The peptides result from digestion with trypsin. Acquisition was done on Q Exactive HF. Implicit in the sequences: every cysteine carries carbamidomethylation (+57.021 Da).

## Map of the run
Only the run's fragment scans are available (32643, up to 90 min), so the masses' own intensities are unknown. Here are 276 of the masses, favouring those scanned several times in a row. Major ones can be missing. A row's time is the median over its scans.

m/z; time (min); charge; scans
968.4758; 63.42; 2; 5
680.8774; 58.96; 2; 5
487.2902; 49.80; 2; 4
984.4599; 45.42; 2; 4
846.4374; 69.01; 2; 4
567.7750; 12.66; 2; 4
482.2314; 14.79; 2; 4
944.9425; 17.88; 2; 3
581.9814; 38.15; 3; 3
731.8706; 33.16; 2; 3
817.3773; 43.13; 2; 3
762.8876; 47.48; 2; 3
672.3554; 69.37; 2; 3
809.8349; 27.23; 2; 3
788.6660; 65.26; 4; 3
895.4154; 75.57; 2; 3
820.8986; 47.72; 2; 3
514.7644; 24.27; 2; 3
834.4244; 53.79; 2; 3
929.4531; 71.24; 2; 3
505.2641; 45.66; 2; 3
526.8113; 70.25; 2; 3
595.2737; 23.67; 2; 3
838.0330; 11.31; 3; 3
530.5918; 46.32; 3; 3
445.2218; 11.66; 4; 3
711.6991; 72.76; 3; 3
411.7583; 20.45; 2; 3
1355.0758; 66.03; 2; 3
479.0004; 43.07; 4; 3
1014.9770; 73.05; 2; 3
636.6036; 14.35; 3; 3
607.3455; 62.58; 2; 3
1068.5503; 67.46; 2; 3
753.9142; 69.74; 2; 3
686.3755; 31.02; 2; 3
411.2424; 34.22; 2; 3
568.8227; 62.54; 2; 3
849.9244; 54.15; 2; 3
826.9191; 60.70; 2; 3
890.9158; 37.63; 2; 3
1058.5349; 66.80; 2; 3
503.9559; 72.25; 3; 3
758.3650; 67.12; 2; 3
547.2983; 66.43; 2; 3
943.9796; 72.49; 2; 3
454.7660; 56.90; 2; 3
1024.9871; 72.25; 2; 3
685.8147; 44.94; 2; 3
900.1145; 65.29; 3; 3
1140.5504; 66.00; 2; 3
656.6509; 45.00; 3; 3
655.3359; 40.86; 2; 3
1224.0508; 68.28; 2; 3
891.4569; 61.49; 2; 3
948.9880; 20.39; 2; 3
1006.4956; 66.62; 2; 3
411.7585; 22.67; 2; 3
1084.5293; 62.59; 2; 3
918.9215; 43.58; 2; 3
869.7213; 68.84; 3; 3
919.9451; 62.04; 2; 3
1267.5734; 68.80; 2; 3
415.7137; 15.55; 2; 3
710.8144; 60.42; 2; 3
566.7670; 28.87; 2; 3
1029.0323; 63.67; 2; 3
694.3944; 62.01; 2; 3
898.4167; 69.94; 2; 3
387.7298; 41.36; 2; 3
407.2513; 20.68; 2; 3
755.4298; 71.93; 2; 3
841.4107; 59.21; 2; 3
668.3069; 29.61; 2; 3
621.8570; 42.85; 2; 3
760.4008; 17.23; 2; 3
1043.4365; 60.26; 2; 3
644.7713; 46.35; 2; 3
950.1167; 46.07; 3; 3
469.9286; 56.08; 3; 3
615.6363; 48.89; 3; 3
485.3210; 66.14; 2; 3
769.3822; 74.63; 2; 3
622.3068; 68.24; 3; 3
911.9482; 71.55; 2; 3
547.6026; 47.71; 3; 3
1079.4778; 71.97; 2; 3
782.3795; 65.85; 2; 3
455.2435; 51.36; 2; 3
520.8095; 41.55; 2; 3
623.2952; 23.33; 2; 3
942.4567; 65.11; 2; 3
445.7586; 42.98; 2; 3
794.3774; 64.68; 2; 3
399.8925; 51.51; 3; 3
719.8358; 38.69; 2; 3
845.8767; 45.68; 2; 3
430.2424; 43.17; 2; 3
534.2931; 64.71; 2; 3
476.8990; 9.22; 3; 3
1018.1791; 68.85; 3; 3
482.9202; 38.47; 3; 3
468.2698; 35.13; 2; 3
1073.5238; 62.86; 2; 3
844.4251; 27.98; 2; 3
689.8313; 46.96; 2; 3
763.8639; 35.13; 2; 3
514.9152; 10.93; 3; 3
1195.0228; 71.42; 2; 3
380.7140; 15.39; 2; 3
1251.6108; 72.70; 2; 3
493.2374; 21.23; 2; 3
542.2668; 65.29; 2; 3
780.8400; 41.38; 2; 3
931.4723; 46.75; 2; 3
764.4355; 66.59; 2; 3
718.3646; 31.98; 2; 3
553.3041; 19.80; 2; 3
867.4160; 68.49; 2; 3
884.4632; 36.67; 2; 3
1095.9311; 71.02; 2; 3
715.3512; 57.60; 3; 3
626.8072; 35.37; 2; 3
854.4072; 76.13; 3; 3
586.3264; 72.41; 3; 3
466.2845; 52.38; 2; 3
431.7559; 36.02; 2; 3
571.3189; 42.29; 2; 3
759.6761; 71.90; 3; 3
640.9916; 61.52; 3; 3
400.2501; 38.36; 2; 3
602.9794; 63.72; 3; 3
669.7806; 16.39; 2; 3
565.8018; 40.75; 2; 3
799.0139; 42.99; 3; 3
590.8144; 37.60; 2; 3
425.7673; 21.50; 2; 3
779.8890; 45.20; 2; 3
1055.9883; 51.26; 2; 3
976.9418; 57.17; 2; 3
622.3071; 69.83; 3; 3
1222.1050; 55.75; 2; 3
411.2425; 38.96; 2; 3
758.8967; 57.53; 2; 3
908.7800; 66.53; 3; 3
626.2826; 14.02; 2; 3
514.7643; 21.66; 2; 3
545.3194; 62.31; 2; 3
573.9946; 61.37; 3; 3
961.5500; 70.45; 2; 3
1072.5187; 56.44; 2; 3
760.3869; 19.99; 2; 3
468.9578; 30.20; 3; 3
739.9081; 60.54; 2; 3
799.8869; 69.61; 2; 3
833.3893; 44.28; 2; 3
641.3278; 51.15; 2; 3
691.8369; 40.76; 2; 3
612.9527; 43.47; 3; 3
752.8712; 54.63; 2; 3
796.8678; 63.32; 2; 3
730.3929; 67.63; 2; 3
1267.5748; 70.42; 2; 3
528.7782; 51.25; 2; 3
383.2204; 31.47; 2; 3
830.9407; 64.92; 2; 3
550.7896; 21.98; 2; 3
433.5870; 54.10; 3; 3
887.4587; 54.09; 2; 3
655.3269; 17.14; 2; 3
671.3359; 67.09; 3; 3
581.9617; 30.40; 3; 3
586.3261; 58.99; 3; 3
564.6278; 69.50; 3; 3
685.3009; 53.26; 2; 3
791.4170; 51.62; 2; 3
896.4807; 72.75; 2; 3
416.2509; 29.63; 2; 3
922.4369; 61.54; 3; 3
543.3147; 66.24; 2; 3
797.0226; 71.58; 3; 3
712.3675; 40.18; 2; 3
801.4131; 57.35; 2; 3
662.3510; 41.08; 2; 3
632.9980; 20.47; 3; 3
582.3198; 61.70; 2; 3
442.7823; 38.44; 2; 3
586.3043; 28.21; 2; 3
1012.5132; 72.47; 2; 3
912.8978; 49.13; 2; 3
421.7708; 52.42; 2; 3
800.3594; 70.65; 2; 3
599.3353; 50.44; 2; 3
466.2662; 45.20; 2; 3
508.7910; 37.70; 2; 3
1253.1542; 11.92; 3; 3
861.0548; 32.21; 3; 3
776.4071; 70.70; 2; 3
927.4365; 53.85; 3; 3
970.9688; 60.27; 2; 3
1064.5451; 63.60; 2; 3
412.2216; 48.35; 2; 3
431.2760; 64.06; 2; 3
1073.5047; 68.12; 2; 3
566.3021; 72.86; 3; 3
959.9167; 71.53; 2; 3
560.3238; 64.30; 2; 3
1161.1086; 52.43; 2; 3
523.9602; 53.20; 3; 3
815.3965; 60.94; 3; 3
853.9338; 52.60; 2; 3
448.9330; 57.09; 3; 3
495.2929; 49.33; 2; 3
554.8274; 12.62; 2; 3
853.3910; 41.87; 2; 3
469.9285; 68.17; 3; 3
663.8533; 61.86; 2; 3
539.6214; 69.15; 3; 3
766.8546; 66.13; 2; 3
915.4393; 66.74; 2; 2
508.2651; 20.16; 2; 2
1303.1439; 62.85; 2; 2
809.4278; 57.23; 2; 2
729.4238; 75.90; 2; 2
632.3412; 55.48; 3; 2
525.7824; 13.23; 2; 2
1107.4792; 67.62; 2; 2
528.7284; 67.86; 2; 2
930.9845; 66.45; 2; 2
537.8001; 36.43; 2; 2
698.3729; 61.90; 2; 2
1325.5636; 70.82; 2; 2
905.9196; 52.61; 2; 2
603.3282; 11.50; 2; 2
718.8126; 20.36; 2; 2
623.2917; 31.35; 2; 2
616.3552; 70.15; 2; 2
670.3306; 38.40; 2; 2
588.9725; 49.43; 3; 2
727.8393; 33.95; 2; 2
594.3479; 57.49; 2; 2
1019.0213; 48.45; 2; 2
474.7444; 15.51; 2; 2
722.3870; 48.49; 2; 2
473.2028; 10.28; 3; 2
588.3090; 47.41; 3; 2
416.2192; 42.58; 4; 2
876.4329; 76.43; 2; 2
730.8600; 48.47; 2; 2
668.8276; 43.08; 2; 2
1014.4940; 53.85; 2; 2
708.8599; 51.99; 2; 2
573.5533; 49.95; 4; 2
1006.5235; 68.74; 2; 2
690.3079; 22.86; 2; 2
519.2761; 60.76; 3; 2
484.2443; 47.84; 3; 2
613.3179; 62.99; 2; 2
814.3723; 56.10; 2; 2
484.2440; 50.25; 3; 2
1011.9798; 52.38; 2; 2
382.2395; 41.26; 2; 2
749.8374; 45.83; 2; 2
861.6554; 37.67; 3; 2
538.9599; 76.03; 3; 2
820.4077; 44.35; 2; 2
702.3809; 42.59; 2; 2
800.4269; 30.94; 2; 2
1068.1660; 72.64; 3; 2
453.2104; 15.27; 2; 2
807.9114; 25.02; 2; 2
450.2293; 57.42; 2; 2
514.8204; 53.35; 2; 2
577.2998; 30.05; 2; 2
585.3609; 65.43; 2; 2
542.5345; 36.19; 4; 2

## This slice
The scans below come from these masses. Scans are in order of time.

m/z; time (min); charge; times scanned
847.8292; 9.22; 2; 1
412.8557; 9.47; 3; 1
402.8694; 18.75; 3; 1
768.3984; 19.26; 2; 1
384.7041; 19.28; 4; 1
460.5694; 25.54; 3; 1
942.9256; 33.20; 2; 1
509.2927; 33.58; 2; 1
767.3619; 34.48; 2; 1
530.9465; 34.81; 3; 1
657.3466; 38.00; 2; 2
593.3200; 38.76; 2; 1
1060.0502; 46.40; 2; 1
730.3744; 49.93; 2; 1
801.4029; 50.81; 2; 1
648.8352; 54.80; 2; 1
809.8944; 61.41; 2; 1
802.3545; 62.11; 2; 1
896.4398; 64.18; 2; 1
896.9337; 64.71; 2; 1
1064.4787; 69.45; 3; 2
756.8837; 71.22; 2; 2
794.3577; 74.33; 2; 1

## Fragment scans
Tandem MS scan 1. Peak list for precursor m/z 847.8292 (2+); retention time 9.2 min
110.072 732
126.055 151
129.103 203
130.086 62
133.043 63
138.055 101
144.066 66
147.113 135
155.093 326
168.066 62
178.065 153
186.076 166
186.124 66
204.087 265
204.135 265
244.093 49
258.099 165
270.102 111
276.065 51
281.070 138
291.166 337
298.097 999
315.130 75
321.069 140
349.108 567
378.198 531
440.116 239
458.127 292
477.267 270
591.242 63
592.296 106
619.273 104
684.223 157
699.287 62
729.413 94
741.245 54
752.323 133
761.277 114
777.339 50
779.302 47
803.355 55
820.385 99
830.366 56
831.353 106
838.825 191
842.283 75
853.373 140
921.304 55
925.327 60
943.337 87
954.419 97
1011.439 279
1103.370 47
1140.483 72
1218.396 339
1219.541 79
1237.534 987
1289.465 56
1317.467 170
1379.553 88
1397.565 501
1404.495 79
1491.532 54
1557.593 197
Proposed peptide: HCCPEGTTCDVSSGK
Posterior probability: 99%
Fragment annotation: 110.072 -> immonium H, 129.103 -> y1-H2O, 130.086 -> y1-NH3, 133.043 -> immonium C(cam), 147.113 -> y1, 186.124 -> y2-H2O, 204.135 -> y2, 270.102 -> a2, 276.065 -> int. CD, 291.166 -> y3, 298.097 -> b2, 321.069 -> int. CC, 378.198 -> y4, 440.116 -> b3-H2O, 458.127 -> b3, 477.267 -> y5, 592.296 -> y6, 619.273 -> y12++, 684.223 -> b5, 699.287 -> y13++, 741.245 -> b6, 752.323 -> y7, 779.302 -> y14++, 838.825 -> p-H2O++, 853.373 -> y8, 925.327 -> b8-H2O, 943.337 -> b8, 954.419 -> y9, 1011.439 -> y10, 1103.370 -> b9, 1140.483 -> y11, 1218.396 -> b10, 1237.534 -> y12, 1289.465 -> a11, 1317.467 -> b11, 1379.553 -> y13-H2O, 1397.565 -> y13, 1404.495 -> b12, 1491.532 -> b13, 1557.593 -> y14

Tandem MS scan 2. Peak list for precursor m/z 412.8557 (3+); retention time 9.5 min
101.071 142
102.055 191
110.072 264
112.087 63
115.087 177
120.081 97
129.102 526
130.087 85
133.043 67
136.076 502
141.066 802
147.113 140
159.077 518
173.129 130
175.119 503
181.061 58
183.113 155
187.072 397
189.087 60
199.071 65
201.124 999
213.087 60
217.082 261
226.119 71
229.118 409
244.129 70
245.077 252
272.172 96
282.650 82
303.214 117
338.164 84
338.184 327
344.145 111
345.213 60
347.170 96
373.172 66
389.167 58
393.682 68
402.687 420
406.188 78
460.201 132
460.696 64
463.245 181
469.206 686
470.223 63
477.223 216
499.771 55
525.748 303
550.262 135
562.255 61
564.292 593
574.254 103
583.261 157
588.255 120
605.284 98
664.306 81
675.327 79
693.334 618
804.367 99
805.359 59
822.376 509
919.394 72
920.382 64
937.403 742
Proposed peptide: ADLDEETCKR
Posterior probability: 99%
Fragment annotation: 102.055 -> immonium E, 112.087 -> immonium R-NH3, 133.043 -> immonium C(cam), 159.077 -> a2, 175.119 -> y1, 187.072 -> b2, 201.124 -> int. DL-CO, 217.082 -> int. DE-CO, 229.118 -> int. DL, 245.077 -> int. DE, 282.650 -> y4++, 303.214 -> y2, 338.164 -> y5-H2O++, 344.145 -> int. DLD, 347.170 -> y5++, 402.687 -> y6-H2O++, 460.201 -> y7-H2O++, 460.696 -> y7-NH3++, 463.245 -> y3, 469.206 -> y7++, 525.748 -> y8++, 564.292 -> y4, 574.254 -> y9-H2O++, 583.261 -> y9++, 675.327 -> y5-H2O, 693.334 -> y5, 804.367 -> y6-H2O, 822.376 -> y6, 919.394 -> y7-H2O, 920.382 -> y7-NH3, 937.403 -> y7

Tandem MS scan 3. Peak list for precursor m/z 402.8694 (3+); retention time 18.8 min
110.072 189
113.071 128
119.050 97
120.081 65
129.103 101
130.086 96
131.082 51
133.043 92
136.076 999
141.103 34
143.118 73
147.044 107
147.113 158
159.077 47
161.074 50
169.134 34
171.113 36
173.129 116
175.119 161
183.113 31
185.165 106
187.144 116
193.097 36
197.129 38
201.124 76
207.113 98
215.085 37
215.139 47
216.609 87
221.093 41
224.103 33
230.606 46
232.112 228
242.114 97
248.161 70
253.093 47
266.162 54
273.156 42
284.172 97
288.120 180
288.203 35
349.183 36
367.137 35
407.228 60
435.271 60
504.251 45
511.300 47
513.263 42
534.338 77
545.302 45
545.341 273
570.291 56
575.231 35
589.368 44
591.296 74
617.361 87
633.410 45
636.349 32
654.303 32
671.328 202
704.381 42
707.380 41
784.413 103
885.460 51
Proposed peptide: YGTTLCNLHK
Posterior probability: 99%
Fragment annotation: 110.072 -> immonium H, 129.103 -> y1-H2O, 130.086 -> y1-NH3, 133.043 -> immonium C(cam), 136.076 -> immonium Y, 147.113 -> y1, 193.097 -> a2, 221.093 -> b2, 266.162 -> y2-H2O, 284.172 -> y2, 511.300 -> y4, 513.263 -> y9-H2O++, 654.303 -> y5-NH3, 671.328 -> y5, 784.413 -> y6, 885.460 -> y7

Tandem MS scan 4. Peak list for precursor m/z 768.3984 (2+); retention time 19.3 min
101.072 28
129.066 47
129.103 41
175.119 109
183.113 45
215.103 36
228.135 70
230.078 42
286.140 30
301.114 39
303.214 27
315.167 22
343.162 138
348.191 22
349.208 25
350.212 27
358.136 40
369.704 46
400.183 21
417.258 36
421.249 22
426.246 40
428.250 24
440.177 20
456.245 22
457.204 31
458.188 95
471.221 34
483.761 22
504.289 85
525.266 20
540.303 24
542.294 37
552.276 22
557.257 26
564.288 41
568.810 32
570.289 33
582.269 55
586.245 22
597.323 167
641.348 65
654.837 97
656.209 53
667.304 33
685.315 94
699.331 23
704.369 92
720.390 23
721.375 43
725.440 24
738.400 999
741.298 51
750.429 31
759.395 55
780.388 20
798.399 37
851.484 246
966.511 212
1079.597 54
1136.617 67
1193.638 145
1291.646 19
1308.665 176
Proposed peptide: GAVDGGLDIPHSNKR
Posterior probability: 99%
Fragment annotation: 101.072 -> a2, 129.066 -> b2, 175.119 -> y1, 215.103 -> int. VD, 228.135 -> b3, 230.078 -> int. DGG, 286.140 -> int. AVD, 303.214 -> y2, 315.167 -> a4, 343.162 -> b4, 400.183 -> b5, 417.258 -> y3, 426.246 -> y7++, 457.204 -> b6, 483.761 -> y8++, 504.289 -> y4, 540.303 -> y9++, 542.294 -> a7, 552.276 -> b7-H2O, 564.288 -> int. PHSNK, 568.810 -> y10++, 570.289 -> b7, 597.323 -> y11++, 641.348 -> y5, 654.837 -> y12++, 667.304 -> b8-H2O, 685.315 -> b8, 704.369 -> y13++, 720.390 -> y6-H2O, 721.375 -> y6-NH3, 738.400 -> y6, 759.395 -> p-H2O++, 780.388 -> b9-H2O, 798.399 -> b9, 851.484 -> y7, 966.511 -> y8, 1079.597 -> y9, 1136.617 -> y10, 1193.638 -> y11, 1291.646 -> y12-NH3, 1308.665 -> y12

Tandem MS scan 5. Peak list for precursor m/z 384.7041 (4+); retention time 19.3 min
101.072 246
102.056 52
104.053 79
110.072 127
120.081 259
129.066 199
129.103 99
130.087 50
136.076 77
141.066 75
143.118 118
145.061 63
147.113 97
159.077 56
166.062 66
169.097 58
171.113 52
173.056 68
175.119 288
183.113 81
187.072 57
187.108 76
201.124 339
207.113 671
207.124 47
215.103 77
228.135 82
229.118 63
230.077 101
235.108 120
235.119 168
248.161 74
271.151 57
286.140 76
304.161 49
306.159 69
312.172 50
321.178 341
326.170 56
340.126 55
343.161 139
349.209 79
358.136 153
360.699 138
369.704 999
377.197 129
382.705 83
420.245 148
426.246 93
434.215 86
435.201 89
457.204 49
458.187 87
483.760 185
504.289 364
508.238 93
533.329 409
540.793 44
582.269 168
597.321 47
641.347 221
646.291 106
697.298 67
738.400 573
Same neutral mass as scan 4, in a different charge state and at about the same time. The peaks in common include that scan's b6, y1, y4, y5, y6, y7++, y8++ and y11++.
Proposed peptide: GAVDGGLDIPHSNKR
Posterior probability: 99%
Fragment annotation: 101.072 -> a2, 110.072 -> immonium H, 129.066 -> b2, 143.118 -> int. AV-CO, 145.061 -> int. DG-CO, 171.113 -> int. AV, 173.056 -> int. DG, 175.119 -> y1, 187.108 -> int. VD-CO, 201.124 -> int. LD-CO, 207.124 -> int. PH-CO, 215.103 -> int. VD, 228.135 -> b3, 229.118 -> int. LD, 230.077 -> int. DGG, 235.119 -> int. PH, 286.140 -> int. AVD, 312.172 -> y5-H2O++, 321.178 -> y5++, 326.170 -> int. DIP, 343.161 -> b4, 360.699 -> y6-H2O++, 369.704 -> y6++, 426.246 -> y7++, 457.204 -> b6, 483.760 -> y8++, 504.289 -> y4, 597.321 -> y11++, 641.347 -> y5, 738.400 -> y6

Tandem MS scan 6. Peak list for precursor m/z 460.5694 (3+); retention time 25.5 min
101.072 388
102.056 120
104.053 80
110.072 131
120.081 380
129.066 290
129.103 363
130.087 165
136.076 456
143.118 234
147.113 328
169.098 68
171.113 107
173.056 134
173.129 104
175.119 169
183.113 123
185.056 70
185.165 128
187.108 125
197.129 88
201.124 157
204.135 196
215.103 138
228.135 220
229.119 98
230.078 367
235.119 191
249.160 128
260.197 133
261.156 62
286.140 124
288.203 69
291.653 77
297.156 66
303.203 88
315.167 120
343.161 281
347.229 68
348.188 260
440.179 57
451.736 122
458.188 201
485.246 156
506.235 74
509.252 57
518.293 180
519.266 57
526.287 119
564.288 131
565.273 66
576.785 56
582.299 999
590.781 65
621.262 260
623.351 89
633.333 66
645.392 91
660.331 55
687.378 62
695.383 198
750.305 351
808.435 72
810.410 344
Compared with scan 4, the neutral mass is about 156.10 Da lighter. Recurring here: that scan's b2, b3 and b4. Moved by the same mass: scan 4's y2 to 147.113 (y1 here), y3 to 261.156 (y2 here), y4 to 348.188 (y3 here), y5 to 485.246 (y4 here), y6 to 582.299 (y5 here).
Proposed peptide: GAVDGGLDIPHSNK
Posterior probability: 99%
Fragment annotation: 101.072 -> a2, 110.072 -> immonium H, 129.066 -> b2, 129.103 -> y1-H2O, 130.087 -> y1-NH3, 147.113 -> y1, 228.135 -> b3, 230.078 -> int. DGG, 261.156 -> y2, 286.140 -> int. AVD, 291.653 -> y5++, 315.167 -> a4, 343.161 -> b4, 348.188 -> y3, 485.246 -> y4, 564.288 -> y5-H2O, 565.273 -> y5-NH3, 576.785 -> y11++, 582.299 -> y5, 695.383 -> y6, 810.410 -> y7

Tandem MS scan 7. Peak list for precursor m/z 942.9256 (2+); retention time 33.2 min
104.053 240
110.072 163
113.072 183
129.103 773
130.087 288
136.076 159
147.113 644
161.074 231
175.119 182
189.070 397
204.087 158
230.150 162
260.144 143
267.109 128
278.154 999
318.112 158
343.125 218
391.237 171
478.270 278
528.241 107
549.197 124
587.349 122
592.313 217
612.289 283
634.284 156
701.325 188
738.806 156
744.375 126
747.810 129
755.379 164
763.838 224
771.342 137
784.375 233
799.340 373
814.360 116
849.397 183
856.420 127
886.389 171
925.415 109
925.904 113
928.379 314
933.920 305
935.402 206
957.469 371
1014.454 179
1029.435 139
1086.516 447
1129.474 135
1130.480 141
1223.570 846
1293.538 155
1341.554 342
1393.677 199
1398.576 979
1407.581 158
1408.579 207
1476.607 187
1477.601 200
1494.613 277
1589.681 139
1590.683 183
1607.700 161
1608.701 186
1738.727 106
Proposed peptide: GMESSGLHETTYNSIMK
Posterior probability: 99%
Fragment annotation: 104.053 -> immonium M, 110.072 -> immonium H, 129.103 -> y1-H2O, 130.087 -> y1-NH3, 136.076 -> immonium Y, 147.113 -> y1, 161.074 -> a2, 189.070 -> b2, 260.144 -> y2-H2O, 267.109 -> int. HE, 278.154 -> y2, 318.112 -> b3, 391.237 -> y3, 478.270 -> y4, 549.197 -> b6, 592.313 -> y5, 612.289 -> y10++, 738.806 -> b14-H2O++, 747.810 -> b14++, 755.379 -> y6, 771.342 -> a8, 784.375 -> y14++, 799.340 -> b8, 856.420 -> y7, 928.379 -> b9, 933.920 -> p-H2O++, 957.469 -> y8, 1029.435 -> b10, 1086.516 -> y9, 1130.480 -> b11, 1223.570 -> y10, 1293.538 -> b12, 1393.677 -> y12, 1407.581 -> b13, 1408.579 -> b13 isotope, 1476.607 -> b14-H2O, 1477.601 -> b14-NH3, 1494.613 -> b14, 1589.681 -> b15-H2O, 1590.683 -> b15-NH3, 1607.700 -> b15, 1608.701 -> b15 isotope, 1738.727 -> b16

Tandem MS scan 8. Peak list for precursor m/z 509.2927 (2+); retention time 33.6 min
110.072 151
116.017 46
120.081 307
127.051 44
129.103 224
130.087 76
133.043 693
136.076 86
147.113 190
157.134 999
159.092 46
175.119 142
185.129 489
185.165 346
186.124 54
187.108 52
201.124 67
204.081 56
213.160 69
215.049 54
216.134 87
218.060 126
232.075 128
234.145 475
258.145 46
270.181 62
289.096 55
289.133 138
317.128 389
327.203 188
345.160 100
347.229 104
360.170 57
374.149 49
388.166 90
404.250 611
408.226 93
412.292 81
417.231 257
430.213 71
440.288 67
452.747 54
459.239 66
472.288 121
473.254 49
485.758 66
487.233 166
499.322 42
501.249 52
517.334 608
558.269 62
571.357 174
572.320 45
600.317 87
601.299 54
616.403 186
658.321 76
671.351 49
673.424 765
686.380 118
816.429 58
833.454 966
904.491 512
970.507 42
Proposed peptide: LACGVIGISK
Posterior probability: 99%
Fragment annotation: 129.103 -> y1-H2O, 130.087 -> y1-NH3, 133.043 -> immonium C(cam), 147.113 -> y1, 157.134 -> a2, 185.129 -> b2, 185.165 -> int. VI-CO, 201.124 -> int. IS, 204.081 -> int. AC-CO, 213.160 -> int. VI, 216.134 -> y2-H2O, 218.060 -> int. CG, 232.075 -> int. AC, 234.145 -> y2, 258.145 -> int. GIS, 270.181 -> int. GVI, 289.096 -> int. ACG, 317.128 -> int. CGV, 327.203 -> int. GVIG, 345.160 -> b3, 347.229 -> y3, 388.166 -> int. ACGV, 404.250 -> y4, 408.226 -> y8-H2O++, 417.231 -> y8++, 430.213 -> int. CGVI, 452.747 -> y9++, 473.254 -> a5, 499.322 -> y5-H2O, 501.249 -> b5, 517.334 -> y5, 616.403 -> y6, 671.351 -> b7, 673.424 -> y7, 816.429 -> y8-NH3, 833.454 -> y8, 904.491 -> y9

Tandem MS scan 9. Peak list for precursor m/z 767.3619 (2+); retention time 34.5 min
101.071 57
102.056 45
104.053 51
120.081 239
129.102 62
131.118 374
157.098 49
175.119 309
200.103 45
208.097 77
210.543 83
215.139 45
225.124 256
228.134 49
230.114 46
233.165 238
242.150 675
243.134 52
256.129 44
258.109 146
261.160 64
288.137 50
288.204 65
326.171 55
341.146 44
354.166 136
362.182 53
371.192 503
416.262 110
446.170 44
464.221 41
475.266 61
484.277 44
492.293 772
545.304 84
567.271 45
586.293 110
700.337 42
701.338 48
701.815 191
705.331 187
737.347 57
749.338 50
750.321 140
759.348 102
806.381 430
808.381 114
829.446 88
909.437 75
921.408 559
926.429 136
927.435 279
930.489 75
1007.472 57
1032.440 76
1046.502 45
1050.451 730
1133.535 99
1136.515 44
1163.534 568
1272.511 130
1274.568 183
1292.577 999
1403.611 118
Proposed peptide: IQELEDTCEQLR
Posterior probability: 99%
Fragment annotation: 101.071 -> immonium Q, 102.056 -> immonium E, 175.119 -> y1, 215.139 -> int. EL-CO, 225.124 -> b2-NH3, 230.114 -> int. QE-CO, 242.150 -> b2, 243.134 -> int. EL, 258.109 -> int. QE, 288.204 -> y2, 354.166 -> b3-NH3, 371.192 -> b3, 416.262 -> y3, 484.277 -> b4, 545.304 -> y4, 701.815 -> y11-H2O++, 705.331 -> y5, 806.381 -> y6, 921.408 -> y7, 1032.440 -> y8-H2O, 1050.451 -> y8, 1163.534 -> y9, 1274.568 -> y10-H2O, 1292.577 -> y10, 1403.611 -> y11-NH3

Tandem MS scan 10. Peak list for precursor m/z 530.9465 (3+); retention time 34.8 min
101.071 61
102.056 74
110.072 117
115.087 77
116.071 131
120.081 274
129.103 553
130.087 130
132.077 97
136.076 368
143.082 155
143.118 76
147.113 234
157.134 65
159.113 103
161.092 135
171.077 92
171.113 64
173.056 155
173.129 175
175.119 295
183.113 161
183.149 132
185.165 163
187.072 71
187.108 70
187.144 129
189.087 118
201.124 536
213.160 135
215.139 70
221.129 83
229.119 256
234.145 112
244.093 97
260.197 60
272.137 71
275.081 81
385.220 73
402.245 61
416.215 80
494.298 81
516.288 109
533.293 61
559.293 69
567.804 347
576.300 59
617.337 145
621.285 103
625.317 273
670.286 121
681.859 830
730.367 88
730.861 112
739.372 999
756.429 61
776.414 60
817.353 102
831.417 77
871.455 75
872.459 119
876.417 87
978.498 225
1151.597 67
Proposed peptide: LDIDRPTYTNLNR
Posterior probability: 99%
Fragment annotation: 136.076 -> immonium Y, 175.119 -> y1, 201.124 -> a2, 229.119 -> b2, 272.137 -> y2-NH3, 385.220 -> y3-NH3, 402.245 -> y3, 516.288 -> y4, 559.293 -> y9-NH3++, 567.804 -> y9++, 617.337 -> y5, 625.317 -> y10++, 681.859 -> y11++, 730.367 -> y12-H2O++, 730.861 -> y12-NH3++, 739.372 -> y12++, 978.498 -> y8

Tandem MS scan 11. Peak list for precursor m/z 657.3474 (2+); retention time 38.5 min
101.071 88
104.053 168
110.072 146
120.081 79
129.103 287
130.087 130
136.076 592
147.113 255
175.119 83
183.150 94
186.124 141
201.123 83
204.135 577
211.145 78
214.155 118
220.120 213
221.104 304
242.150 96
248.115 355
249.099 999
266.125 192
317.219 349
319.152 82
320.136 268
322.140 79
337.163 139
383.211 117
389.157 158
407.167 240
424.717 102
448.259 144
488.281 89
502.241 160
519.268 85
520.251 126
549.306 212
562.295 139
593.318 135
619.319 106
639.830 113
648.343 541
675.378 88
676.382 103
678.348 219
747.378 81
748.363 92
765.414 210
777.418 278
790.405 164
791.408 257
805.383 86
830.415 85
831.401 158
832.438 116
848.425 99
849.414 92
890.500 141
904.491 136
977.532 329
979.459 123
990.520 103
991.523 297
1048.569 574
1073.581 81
Proposed peptide: QHASLVETMLGK
Posterior probability: 99%
Fragment annotation: 101.071 -> a1, 104.053 -> immonium M, 110.072 -> immonium H, 129.103 -> y1-H2O, 130.087 -> y1-NH3, 147.113 -> y1, 186.124 -> y2-H2O, 201.123 -> int. SL, 204.135 -> y2, 248.115 -> b2-H2O, 249.099 -> b2-NH3, 266.125 -> b2, 317.219 -> y3, 319.152 -> b3-H2O, 320.136 -> b3-NH3, 337.163 -> b3, 407.167 -> b4-NH3, 424.717 -> b8-H2O++, 448.259 -> y4, 519.268 -> b5-H2O, 520.251 -> b5-NH3, 549.306 -> y5, 593.318 -> y11++, 619.319 -> b6-NH3, 648.343 -> p-H2O++, 678.348 -> y6, 747.378 -> b7-H2O, 748.363 -> b7-NH3, 777.418 -> y7, 848.425 -> b8-H2O, 849.414 -> b8-NH3, 890.500 -> y8, 977.532 -> y9, 979.459 -> b9-H2O, 1048.569 -> y10

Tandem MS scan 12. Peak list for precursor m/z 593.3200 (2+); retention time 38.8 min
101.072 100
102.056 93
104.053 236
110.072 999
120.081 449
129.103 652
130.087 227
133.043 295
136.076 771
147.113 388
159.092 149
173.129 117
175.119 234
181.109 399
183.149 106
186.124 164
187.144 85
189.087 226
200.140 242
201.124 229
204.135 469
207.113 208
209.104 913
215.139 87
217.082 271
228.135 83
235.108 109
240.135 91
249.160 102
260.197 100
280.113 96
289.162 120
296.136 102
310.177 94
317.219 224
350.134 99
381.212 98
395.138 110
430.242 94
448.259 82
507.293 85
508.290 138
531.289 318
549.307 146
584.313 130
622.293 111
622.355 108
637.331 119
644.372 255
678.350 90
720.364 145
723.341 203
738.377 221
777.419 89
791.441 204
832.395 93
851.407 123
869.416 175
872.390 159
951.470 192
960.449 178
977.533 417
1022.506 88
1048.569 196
Against scan 11, this peptide measures about 128.05 Da lighter. The peaks in common include that scan's y2, y3, y4, y5, y6, y7, y9 and y10. Shifted by that mass: scan 11's b3 to 209.104 (b2 here).
Proposed peptide: HASLVETMLGK
Posterior probability: 99%
Fragment annotation: 102.056 -> immonium E, 104.053 -> immonium M, 110.072 -> immonium H, 129.103 -> y1-H2O, 130.087 -> y1-NH3, 147.113 -> y1, 173.129 -> int. SL-CO, 181.109 -> a2, 186.124 -> y2-H2O, 201.124 -> int. SL, 204.135 -> y2, 209.104 -> b2, 296.136 -> b3, 317.219 -> y3, 448.259 -> y4, 508.290 -> b5, 549.307 -> y5, 584.313 -> p-H2O++, 637.331 -> b6, 678.350 -> y6, 720.364 -> b7-H2O, 738.377 -> b7, 777.419 -> y7, 851.407 -> b8-H2O, 869.416 -> b8, 977.533 -> y9, 1048.569 -> y10

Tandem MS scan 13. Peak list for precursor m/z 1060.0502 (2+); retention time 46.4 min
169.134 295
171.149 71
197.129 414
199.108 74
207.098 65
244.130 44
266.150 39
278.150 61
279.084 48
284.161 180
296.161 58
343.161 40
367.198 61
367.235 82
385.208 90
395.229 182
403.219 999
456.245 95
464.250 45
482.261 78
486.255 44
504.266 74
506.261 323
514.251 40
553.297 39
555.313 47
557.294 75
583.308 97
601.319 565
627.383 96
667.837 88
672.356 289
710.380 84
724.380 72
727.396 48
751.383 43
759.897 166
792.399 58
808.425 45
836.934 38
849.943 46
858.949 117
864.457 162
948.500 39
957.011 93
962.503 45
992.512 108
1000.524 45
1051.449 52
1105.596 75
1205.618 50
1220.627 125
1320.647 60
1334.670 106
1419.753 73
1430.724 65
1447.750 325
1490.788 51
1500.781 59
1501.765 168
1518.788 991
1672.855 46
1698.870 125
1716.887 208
Proposed peptide: APCLKTLNIEGCRSITER with an M+1 precursor
Posterior probability: 60%
Fragment annotation: 667.837 -> y11++, 724.380 -> y12++, 792.399 -> b14-NH3++, 1220.627 -> y10, 1334.670 -> y11, 1430.724 -> y12-NH3, 1447.750 -> y12

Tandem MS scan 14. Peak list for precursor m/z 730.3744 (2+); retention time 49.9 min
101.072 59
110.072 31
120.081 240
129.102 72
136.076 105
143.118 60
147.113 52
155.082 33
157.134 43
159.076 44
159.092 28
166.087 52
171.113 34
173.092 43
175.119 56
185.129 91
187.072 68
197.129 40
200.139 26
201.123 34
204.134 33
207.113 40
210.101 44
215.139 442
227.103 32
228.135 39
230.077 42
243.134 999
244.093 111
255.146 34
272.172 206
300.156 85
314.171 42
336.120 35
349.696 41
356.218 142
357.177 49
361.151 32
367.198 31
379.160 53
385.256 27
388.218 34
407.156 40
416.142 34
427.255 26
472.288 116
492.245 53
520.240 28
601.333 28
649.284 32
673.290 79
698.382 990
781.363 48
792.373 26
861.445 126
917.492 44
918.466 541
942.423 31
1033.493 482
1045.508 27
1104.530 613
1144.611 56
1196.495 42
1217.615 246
Proposed peptide: DAGAGGLSLSIEGPSK with an M+1 precursor
Posterior probability: 35%
Fragment annotation: 129.102 -> y1-H2O, 147.113 -> y1, 159.076 -> a2, 187.072 -> b2, 244.093 -> b3, 314.171 -> y3-NH3, 388.218 -> y4, 917.492 -> y9, 1144.611 -> y12

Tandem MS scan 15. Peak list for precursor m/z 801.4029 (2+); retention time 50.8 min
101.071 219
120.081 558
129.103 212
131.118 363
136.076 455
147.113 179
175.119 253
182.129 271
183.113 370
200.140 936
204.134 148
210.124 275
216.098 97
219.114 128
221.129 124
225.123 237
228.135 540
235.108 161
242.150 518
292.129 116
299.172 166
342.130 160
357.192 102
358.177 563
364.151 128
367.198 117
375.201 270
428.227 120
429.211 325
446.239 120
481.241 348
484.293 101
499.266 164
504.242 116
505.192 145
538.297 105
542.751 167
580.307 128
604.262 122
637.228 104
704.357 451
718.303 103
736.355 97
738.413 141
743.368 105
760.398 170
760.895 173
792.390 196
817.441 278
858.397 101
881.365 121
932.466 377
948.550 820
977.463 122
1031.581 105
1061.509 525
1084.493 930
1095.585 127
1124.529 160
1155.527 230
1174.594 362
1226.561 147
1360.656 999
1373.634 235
Proposed peptide: LQGELEDISIEAER
Posterior probability: 99%
Fragment annotation: 101.071 -> immonium Q, 175.119 -> y1, 225.123 -> b2-NH3, 242.150 -> b2, 299.172 -> b3, 357.192 -> y3-H2O, 375.201 -> y3, 504.242 -> y4, 704.357 -> y6, 736.355 -> y13-NH3++, 817.441 -> y7, 932.466 -> y8, 1061.509 -> y9, 1174.594 -> y10, 1360.656 -> y12

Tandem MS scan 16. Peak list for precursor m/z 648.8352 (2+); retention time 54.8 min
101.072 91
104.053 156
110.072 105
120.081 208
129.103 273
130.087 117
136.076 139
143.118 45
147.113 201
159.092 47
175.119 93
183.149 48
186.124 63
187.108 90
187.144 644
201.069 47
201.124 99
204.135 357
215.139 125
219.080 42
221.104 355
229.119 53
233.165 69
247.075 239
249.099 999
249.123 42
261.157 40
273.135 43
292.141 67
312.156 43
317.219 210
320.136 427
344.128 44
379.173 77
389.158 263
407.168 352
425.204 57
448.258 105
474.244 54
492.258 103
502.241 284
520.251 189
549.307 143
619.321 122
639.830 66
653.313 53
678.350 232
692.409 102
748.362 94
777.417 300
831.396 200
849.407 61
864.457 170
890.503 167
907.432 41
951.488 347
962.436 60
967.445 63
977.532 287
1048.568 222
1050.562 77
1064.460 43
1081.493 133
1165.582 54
Compared with scan 11, the neutral mass is about 17.02 Da lighter. Recurring here: that scan's y3, y4, y5, y6, y7, y8, y9 and y10. Moved by the same mass: scan 11's b2 to 249.099, b3 to 320.136.
Proposed peptide: (pyro)-QHASLVETMLGK
Posterior probability: 99%
Fragment annotation: 101.072 -> immonium Q, 104.053 -> immonium M, 110.072 -> immonium H, 129.103 -> y1-H2O, 130.087 -> y1-NH3, 147.113 -> y1, 186.124 -> y2-H2O, 187.108 -> y2-NH3, 201.124 -> int. SL, 204.135 -> y2, 221.104 -> a2, 229.119 -> int. VE, 249.099 -> b2, 292.141 -> a3, 317.219 -> y3, 320.136 -> b3, 379.173 -> a4, 389.158 -> b4-H2O, 407.168 -> b4, 425.204 -> b8++, 448.258 -> y4, 492.258 -> a5, 502.241 -> b5-H2O, 520.251 -> b5, 549.307 -> y5, 619.321 -> b6, 639.830 -> p-H2O++, 678.350 -> y6, 748.362 -> b7, 777.417 -> y7, 831.396 -> b8-H2O, 849.407 -> b8, 890.503 -> y8, 962.436 -> b9-H2O, 977.532 -> y9, 1048.568 -> y10

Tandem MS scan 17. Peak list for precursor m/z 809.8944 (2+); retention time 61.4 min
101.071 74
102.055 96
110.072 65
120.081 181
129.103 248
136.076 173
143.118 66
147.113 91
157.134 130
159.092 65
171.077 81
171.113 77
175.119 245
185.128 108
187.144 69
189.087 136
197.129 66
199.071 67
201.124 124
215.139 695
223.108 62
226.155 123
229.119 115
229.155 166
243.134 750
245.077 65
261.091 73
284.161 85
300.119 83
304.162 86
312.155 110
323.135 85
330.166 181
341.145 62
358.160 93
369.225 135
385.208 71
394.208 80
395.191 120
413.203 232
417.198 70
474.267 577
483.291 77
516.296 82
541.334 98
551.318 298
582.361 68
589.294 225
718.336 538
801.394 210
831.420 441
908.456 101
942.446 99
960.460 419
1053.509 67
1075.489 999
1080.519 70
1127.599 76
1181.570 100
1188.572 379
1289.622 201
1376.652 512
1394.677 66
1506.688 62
Proposed peptide: LESTLDELEDGLER
Posterior probability: 99%
Fragment annotation: 102.055 -> immonium E, 143.118 -> int. GL-CO, 171.077 -> int. ST-H2O, 171.113 -> int. GL, 175.119 -> y1, 189.087 -> int. ST, 201.124 -> int. LD-CO, 215.139 -> a2, 229.119 -> int. LD, 243.134 -> b2, 245.077 -> int. DE, 304.162 -> y2, 312.155 -> b3-H2O, 330.166 -> b3, 358.160 -> int. LDE, 413.203 -> b4-H2O, 417.198 -> int. STLD, 474.267 -> y4, 589.294 -> y5, 718.336 -> y6, 831.420 -> y7, 942.446 -> y8-H2O, 960.460 -> y8, 1075.489 -> y9, 1188.572 -> y10, 1289.622 -> y11, 1376.652 -> y12

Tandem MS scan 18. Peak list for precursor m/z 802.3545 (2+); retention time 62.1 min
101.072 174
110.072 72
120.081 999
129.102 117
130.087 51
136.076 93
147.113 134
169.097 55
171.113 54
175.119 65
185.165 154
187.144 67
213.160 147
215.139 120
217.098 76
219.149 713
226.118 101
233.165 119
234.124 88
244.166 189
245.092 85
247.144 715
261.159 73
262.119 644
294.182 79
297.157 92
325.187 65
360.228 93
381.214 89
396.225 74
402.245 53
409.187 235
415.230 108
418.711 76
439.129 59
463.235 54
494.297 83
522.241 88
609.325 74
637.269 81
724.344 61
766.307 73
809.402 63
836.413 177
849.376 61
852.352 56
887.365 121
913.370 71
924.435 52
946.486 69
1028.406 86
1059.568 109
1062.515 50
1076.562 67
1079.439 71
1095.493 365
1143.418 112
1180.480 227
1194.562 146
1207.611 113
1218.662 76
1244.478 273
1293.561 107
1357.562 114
Proposed peptide: VFITDN(deam)FEDM(ox)MPK
Posterior probability: 55%
Not ruled out: VFITDN(deam)FEDMM(ox)PK, 40%
Too few site-determining ions to place the modification firmly.
Fragment annotation under the best match: 120.081 -> immonium F, 129.102 -> y1-H2O, 130.087 -> y1-NH3, 147.113 -> y1, 187.144 -> int. IT-CO, 215.139 -> int. IT, 219.149 -> a2, 233.165 -> int. FI-CO, 244.166 -> y2, 247.144 -> b2, 261.159 -> int. FI, 360.228 -> b3, 522.241 -> y4, 637.269 -> y5, 766.307 -> y6, 849.376 -> y7-CH4SO, 913.370 -> y7, 1028.406 -> y8, 1079.439 -> y9-CH4SO, 1143.418 -> y9, 1180.480 -> y10-CH4SO, 1244.478 -> y10, 1293.561 -> y11-CH4SO, 1357.562 -> y11

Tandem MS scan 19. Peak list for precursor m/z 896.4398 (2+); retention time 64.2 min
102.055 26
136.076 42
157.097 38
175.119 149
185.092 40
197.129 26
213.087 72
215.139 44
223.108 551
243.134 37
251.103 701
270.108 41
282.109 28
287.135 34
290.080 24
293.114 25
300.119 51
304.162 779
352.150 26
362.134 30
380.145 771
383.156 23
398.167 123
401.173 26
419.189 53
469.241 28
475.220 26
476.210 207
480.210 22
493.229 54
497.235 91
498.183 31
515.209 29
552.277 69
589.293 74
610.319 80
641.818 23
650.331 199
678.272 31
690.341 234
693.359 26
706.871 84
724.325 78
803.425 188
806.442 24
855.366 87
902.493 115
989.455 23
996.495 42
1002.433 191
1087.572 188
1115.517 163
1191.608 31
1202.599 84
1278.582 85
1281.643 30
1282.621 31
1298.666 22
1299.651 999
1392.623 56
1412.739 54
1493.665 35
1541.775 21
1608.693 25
Proposed peptide: SYELPDGQVITIGDER
Posterior probability: 99%
Fragment annotation: 102.055 -> immonium E, 136.076 -> immonium Y, 175.119 -> y1, 185.092 -> int. PD-CO, 197.129 -> int. IT-H2O, 213.087 -> int. PD, 215.139 -> int. IT, 223.108 -> a2, 243.134 -> int. EL, 251.103 -> b2, 270.108 -> int. PDG, 287.135 -> y2-NH3, 293.114 -> int. YE, 304.162 -> y2, 352.150 -> a3, 362.134 -> b3-H2O, 380.145 -> b3, 398.167 -> int. PDGQ, 401.173 -> y3-H2O, 419.189 -> y3, 475.220 -> b4-H2O, 476.210 -> y4, 493.229 -> b4, 497.235 -> int. PDGQV, 589.293 -> y5, 610.319 -> int. PDGQVI, 641.818 -> y12-NH3++, 650.331 -> y12++, 690.341 -> y6, 706.871 -> y13++, 803.425 -> y7, 902.493 -> y8, 989.455 -> b9, 1087.572 -> y10, 1202.599 -> y11, 1281.643 -> y12-H2O, 1282.621 -> y12-NH3, 1298.666 -> b12-H2O, 1299.651 -> y12, 1412.739 -> y13, 1541.775 -> y14

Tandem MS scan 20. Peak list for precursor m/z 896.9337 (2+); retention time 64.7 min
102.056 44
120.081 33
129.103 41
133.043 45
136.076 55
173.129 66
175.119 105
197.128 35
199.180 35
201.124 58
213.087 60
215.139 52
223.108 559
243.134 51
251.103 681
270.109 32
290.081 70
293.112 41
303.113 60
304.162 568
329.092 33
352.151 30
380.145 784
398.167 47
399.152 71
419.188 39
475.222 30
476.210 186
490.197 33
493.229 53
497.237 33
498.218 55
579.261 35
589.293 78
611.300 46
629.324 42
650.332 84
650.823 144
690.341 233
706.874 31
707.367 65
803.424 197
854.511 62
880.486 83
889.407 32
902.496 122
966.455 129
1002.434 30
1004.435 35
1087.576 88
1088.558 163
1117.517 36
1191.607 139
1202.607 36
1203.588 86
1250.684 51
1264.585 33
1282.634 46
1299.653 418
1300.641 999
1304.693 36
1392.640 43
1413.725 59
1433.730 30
Relative to scan 19, this peptide measures about 0.99 Da heavier. Recurring here: that scan's y1, y2, y3, y4, y5, y6, y7 and y8. Moved by the same mass, divided by the ion's charge: that scan's y10 to 1088.558, y11 to 1203.588, y12 to 1300.641, y12++ to 650.823, y13 to 1413.725.
Proposed peptide: SYELPDGQ(deam)VITIGDER
Posterior probability: 98%
Fragment annotation: 102.056 -> immonium E, 136.076 -> immonium Y, 175.119 -> y1, 197.128 -> int. IT-H2O, 213.087 -> int. PD, 215.139 -> int. IT, 223.108 -> a2, 243.134 -> int. EL, 251.103 -> b2, 270.109 -> int. PDG, 293.112 -> int. YE, 304.162 -> y2, 352.151 -> a3, 380.145 -> b3, 399.152 -> int. PDGQ(deam), 419.188 -> y3, 475.222 -> b4-H2O, 476.210 -> y4, 493.229 -> b4, 498.218 -> int. PDGQ(deam)V, 589.293 -> y5, 611.300 -> int. PDGQ(deam)VI, 650.823 -> y12++, 690.341 -> y6, 707.367 -> y13++, 803.424 -> y7, 902.496 -> y8, 1088.558 -> y10, 1203.588 -> y11, 1282.634 -> y12-H2O, 1299.653 -> b12-H2O, 1300.641 -> y12, 1413.725 -> y13

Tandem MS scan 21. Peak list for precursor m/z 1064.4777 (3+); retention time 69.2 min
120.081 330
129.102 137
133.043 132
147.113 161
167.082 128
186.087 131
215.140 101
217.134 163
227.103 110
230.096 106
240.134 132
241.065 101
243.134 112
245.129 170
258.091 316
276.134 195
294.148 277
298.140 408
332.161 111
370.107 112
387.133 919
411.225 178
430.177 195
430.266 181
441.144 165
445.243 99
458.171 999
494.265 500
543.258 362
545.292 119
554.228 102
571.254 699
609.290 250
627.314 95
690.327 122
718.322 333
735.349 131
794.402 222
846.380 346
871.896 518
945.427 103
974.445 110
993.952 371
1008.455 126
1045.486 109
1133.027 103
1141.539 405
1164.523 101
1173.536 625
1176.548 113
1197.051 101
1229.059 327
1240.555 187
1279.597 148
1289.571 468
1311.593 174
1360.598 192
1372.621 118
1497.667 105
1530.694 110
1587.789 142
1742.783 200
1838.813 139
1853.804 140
Proposed peptide: CPESLFQPSFLGMESAGIHETTYN(deam)SIM(ox)K
Posterior probability: 90%
Fragment annotation: 120.081 -> immonium F, 129.102 -> y1-H2O, 133.043 -> a1, 147.113 -> y1, 230.096 -> a2, 258.091 -> b2, 294.148 -> y2, 332.161 -> int. PSF, 387.133 -> b3, 430.266 -> y4-CH4SO, 445.243 -> int. PSFL, 494.265 -> y4, 545.292 -> y5-CH4SO, 609.290 -> y5, 974.445 -> y8, 1176.548 -> y10-CH4SO, 1240.555 -> y10, 1838.813 -> b17

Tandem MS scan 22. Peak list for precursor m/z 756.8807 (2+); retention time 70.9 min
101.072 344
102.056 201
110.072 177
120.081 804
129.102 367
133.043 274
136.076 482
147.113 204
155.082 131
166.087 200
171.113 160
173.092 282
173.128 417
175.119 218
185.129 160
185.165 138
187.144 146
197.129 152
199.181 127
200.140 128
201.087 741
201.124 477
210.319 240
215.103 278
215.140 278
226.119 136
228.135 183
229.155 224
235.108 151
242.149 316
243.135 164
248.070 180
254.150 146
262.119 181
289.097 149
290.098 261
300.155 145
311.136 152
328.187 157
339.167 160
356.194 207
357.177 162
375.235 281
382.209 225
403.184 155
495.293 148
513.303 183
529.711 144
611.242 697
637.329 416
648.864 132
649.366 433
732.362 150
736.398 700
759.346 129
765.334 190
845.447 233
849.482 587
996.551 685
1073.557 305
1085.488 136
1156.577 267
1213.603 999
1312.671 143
Proposed peptide: EAVGCFIVFDVTR
Posterior probability: 99%
Fragment annotation: 102.056 -> a1, 120.081 -> immonium F, 133.043 -> immonium C(cam), 173.092 -> a2, 175.119 -> y1, 201.087 -> b2, 228.135 -> int. AVG, 300.155 -> b3, 339.167 -> b4-H2O, 357.177 -> b4, 375.235 -> y3, 637.329 -> y5, 736.398 -> y6, 759.346 -> b7-H2O, 849.482 -> y7, 996.551 -> y8, 1156.577 -> y9, 1213.603 -> y10, 1312.671 -> y11

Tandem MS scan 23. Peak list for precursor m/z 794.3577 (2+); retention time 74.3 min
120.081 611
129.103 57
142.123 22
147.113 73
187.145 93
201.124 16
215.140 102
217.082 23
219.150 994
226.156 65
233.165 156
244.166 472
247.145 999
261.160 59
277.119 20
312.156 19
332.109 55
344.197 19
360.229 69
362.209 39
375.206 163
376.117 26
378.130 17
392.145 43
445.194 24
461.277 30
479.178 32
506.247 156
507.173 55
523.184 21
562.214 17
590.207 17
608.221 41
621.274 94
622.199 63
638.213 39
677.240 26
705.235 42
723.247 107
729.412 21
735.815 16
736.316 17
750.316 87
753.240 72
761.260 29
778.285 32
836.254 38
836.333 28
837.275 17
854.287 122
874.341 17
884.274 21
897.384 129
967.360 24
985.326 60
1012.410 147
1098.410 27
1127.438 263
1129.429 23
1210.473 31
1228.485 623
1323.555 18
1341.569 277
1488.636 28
Proposed peptide: VFITDN(deam)FEDMMPK
Posterior probability: 99%
Fragment annotation: 120.081 -> immonium F, 129.103 -> y1-H2O, 147.113 -> y1, 187.145 -> int. IT-CO, 215.140 -> int. IT, 217.082 -> int. TD, 219.150 -> a2, 226.156 -> y2-H2O, 233.165 -> int. FI-CO, 244.166 -> y2, 247.145 -> b2, 261.160 -> int. FI, 277.119 -> int. FE, 332.109 -> int. TDN(deam), 344.197 -> int. FIT-H2O, 360.229 -> b3, 362.209 -> int. FIT, 375.206 -> y3, 376.117 -> int. EDM, 378.130 -> int. DN(deam)F, 392.145 -> int. N(deam)FE, 445.194 -> int. ITDN(deam), 461.277 -> b4, 479.178 -> int. TDN(deam)F, 506.247 -> y4, 507.173 -> int. DN(deam)FE, 523.184 -> int. FEDM, 621.274 -> y5, 735.815 -> y12-H2O++, 736.316 -> y12-NH3++, 750.316 -> y6, 897.384 -> y7, 1012.410 -> y8, 1127.438 -> y9, 1210.473 -> y10-H2O, 1228.485 -> y10, 1323.555 -> y11-H2O, 1341.569 -> y11, 1488.636 -> y12

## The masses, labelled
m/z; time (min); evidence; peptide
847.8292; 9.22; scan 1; HCCPEGTTCDVSSGK
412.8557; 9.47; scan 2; ADLDEETCKR
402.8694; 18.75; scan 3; YGTTLCNLHK
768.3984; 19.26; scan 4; GAVDGGLDIPHSNKR
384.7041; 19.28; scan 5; GAVDGGLDIPHSNKR
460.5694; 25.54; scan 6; GAVDGGLDIPHSNK
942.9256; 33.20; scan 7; GMESSGLHETTYNSIMK
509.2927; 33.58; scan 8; LACGVIGISK
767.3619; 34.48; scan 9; IQELEDTCEQLR
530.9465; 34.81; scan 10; LDIDRPTYTNLNR
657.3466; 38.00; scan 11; QHASLVETMLGK
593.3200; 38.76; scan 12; HASLVETMLGK
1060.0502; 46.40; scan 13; APCLKTLNIEGCRSITER with an M+1 precursor (uncertain)
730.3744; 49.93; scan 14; DAGAGGLSLSIEGPSK with an M+1 precursor (only a guess)
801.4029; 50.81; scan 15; LQGELEDISIEAER
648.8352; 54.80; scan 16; (pyro)-QHASLVETMLGK
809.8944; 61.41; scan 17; LESTLDELEDGLER
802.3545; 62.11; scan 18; VFITDN(deam)FEDM(ox)MPK (site uncertain)
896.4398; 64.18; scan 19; SYELPDGQVITIGDER
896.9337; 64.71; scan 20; SYELPDGQ(deam)VITIGDER
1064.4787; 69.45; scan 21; CPESLFQPSFLGMESAGIHETTYN(deam)SIM(ox)K
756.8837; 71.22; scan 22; EAVGCFIVFDVTR
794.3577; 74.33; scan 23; VFITDN(deam)FEDMMPK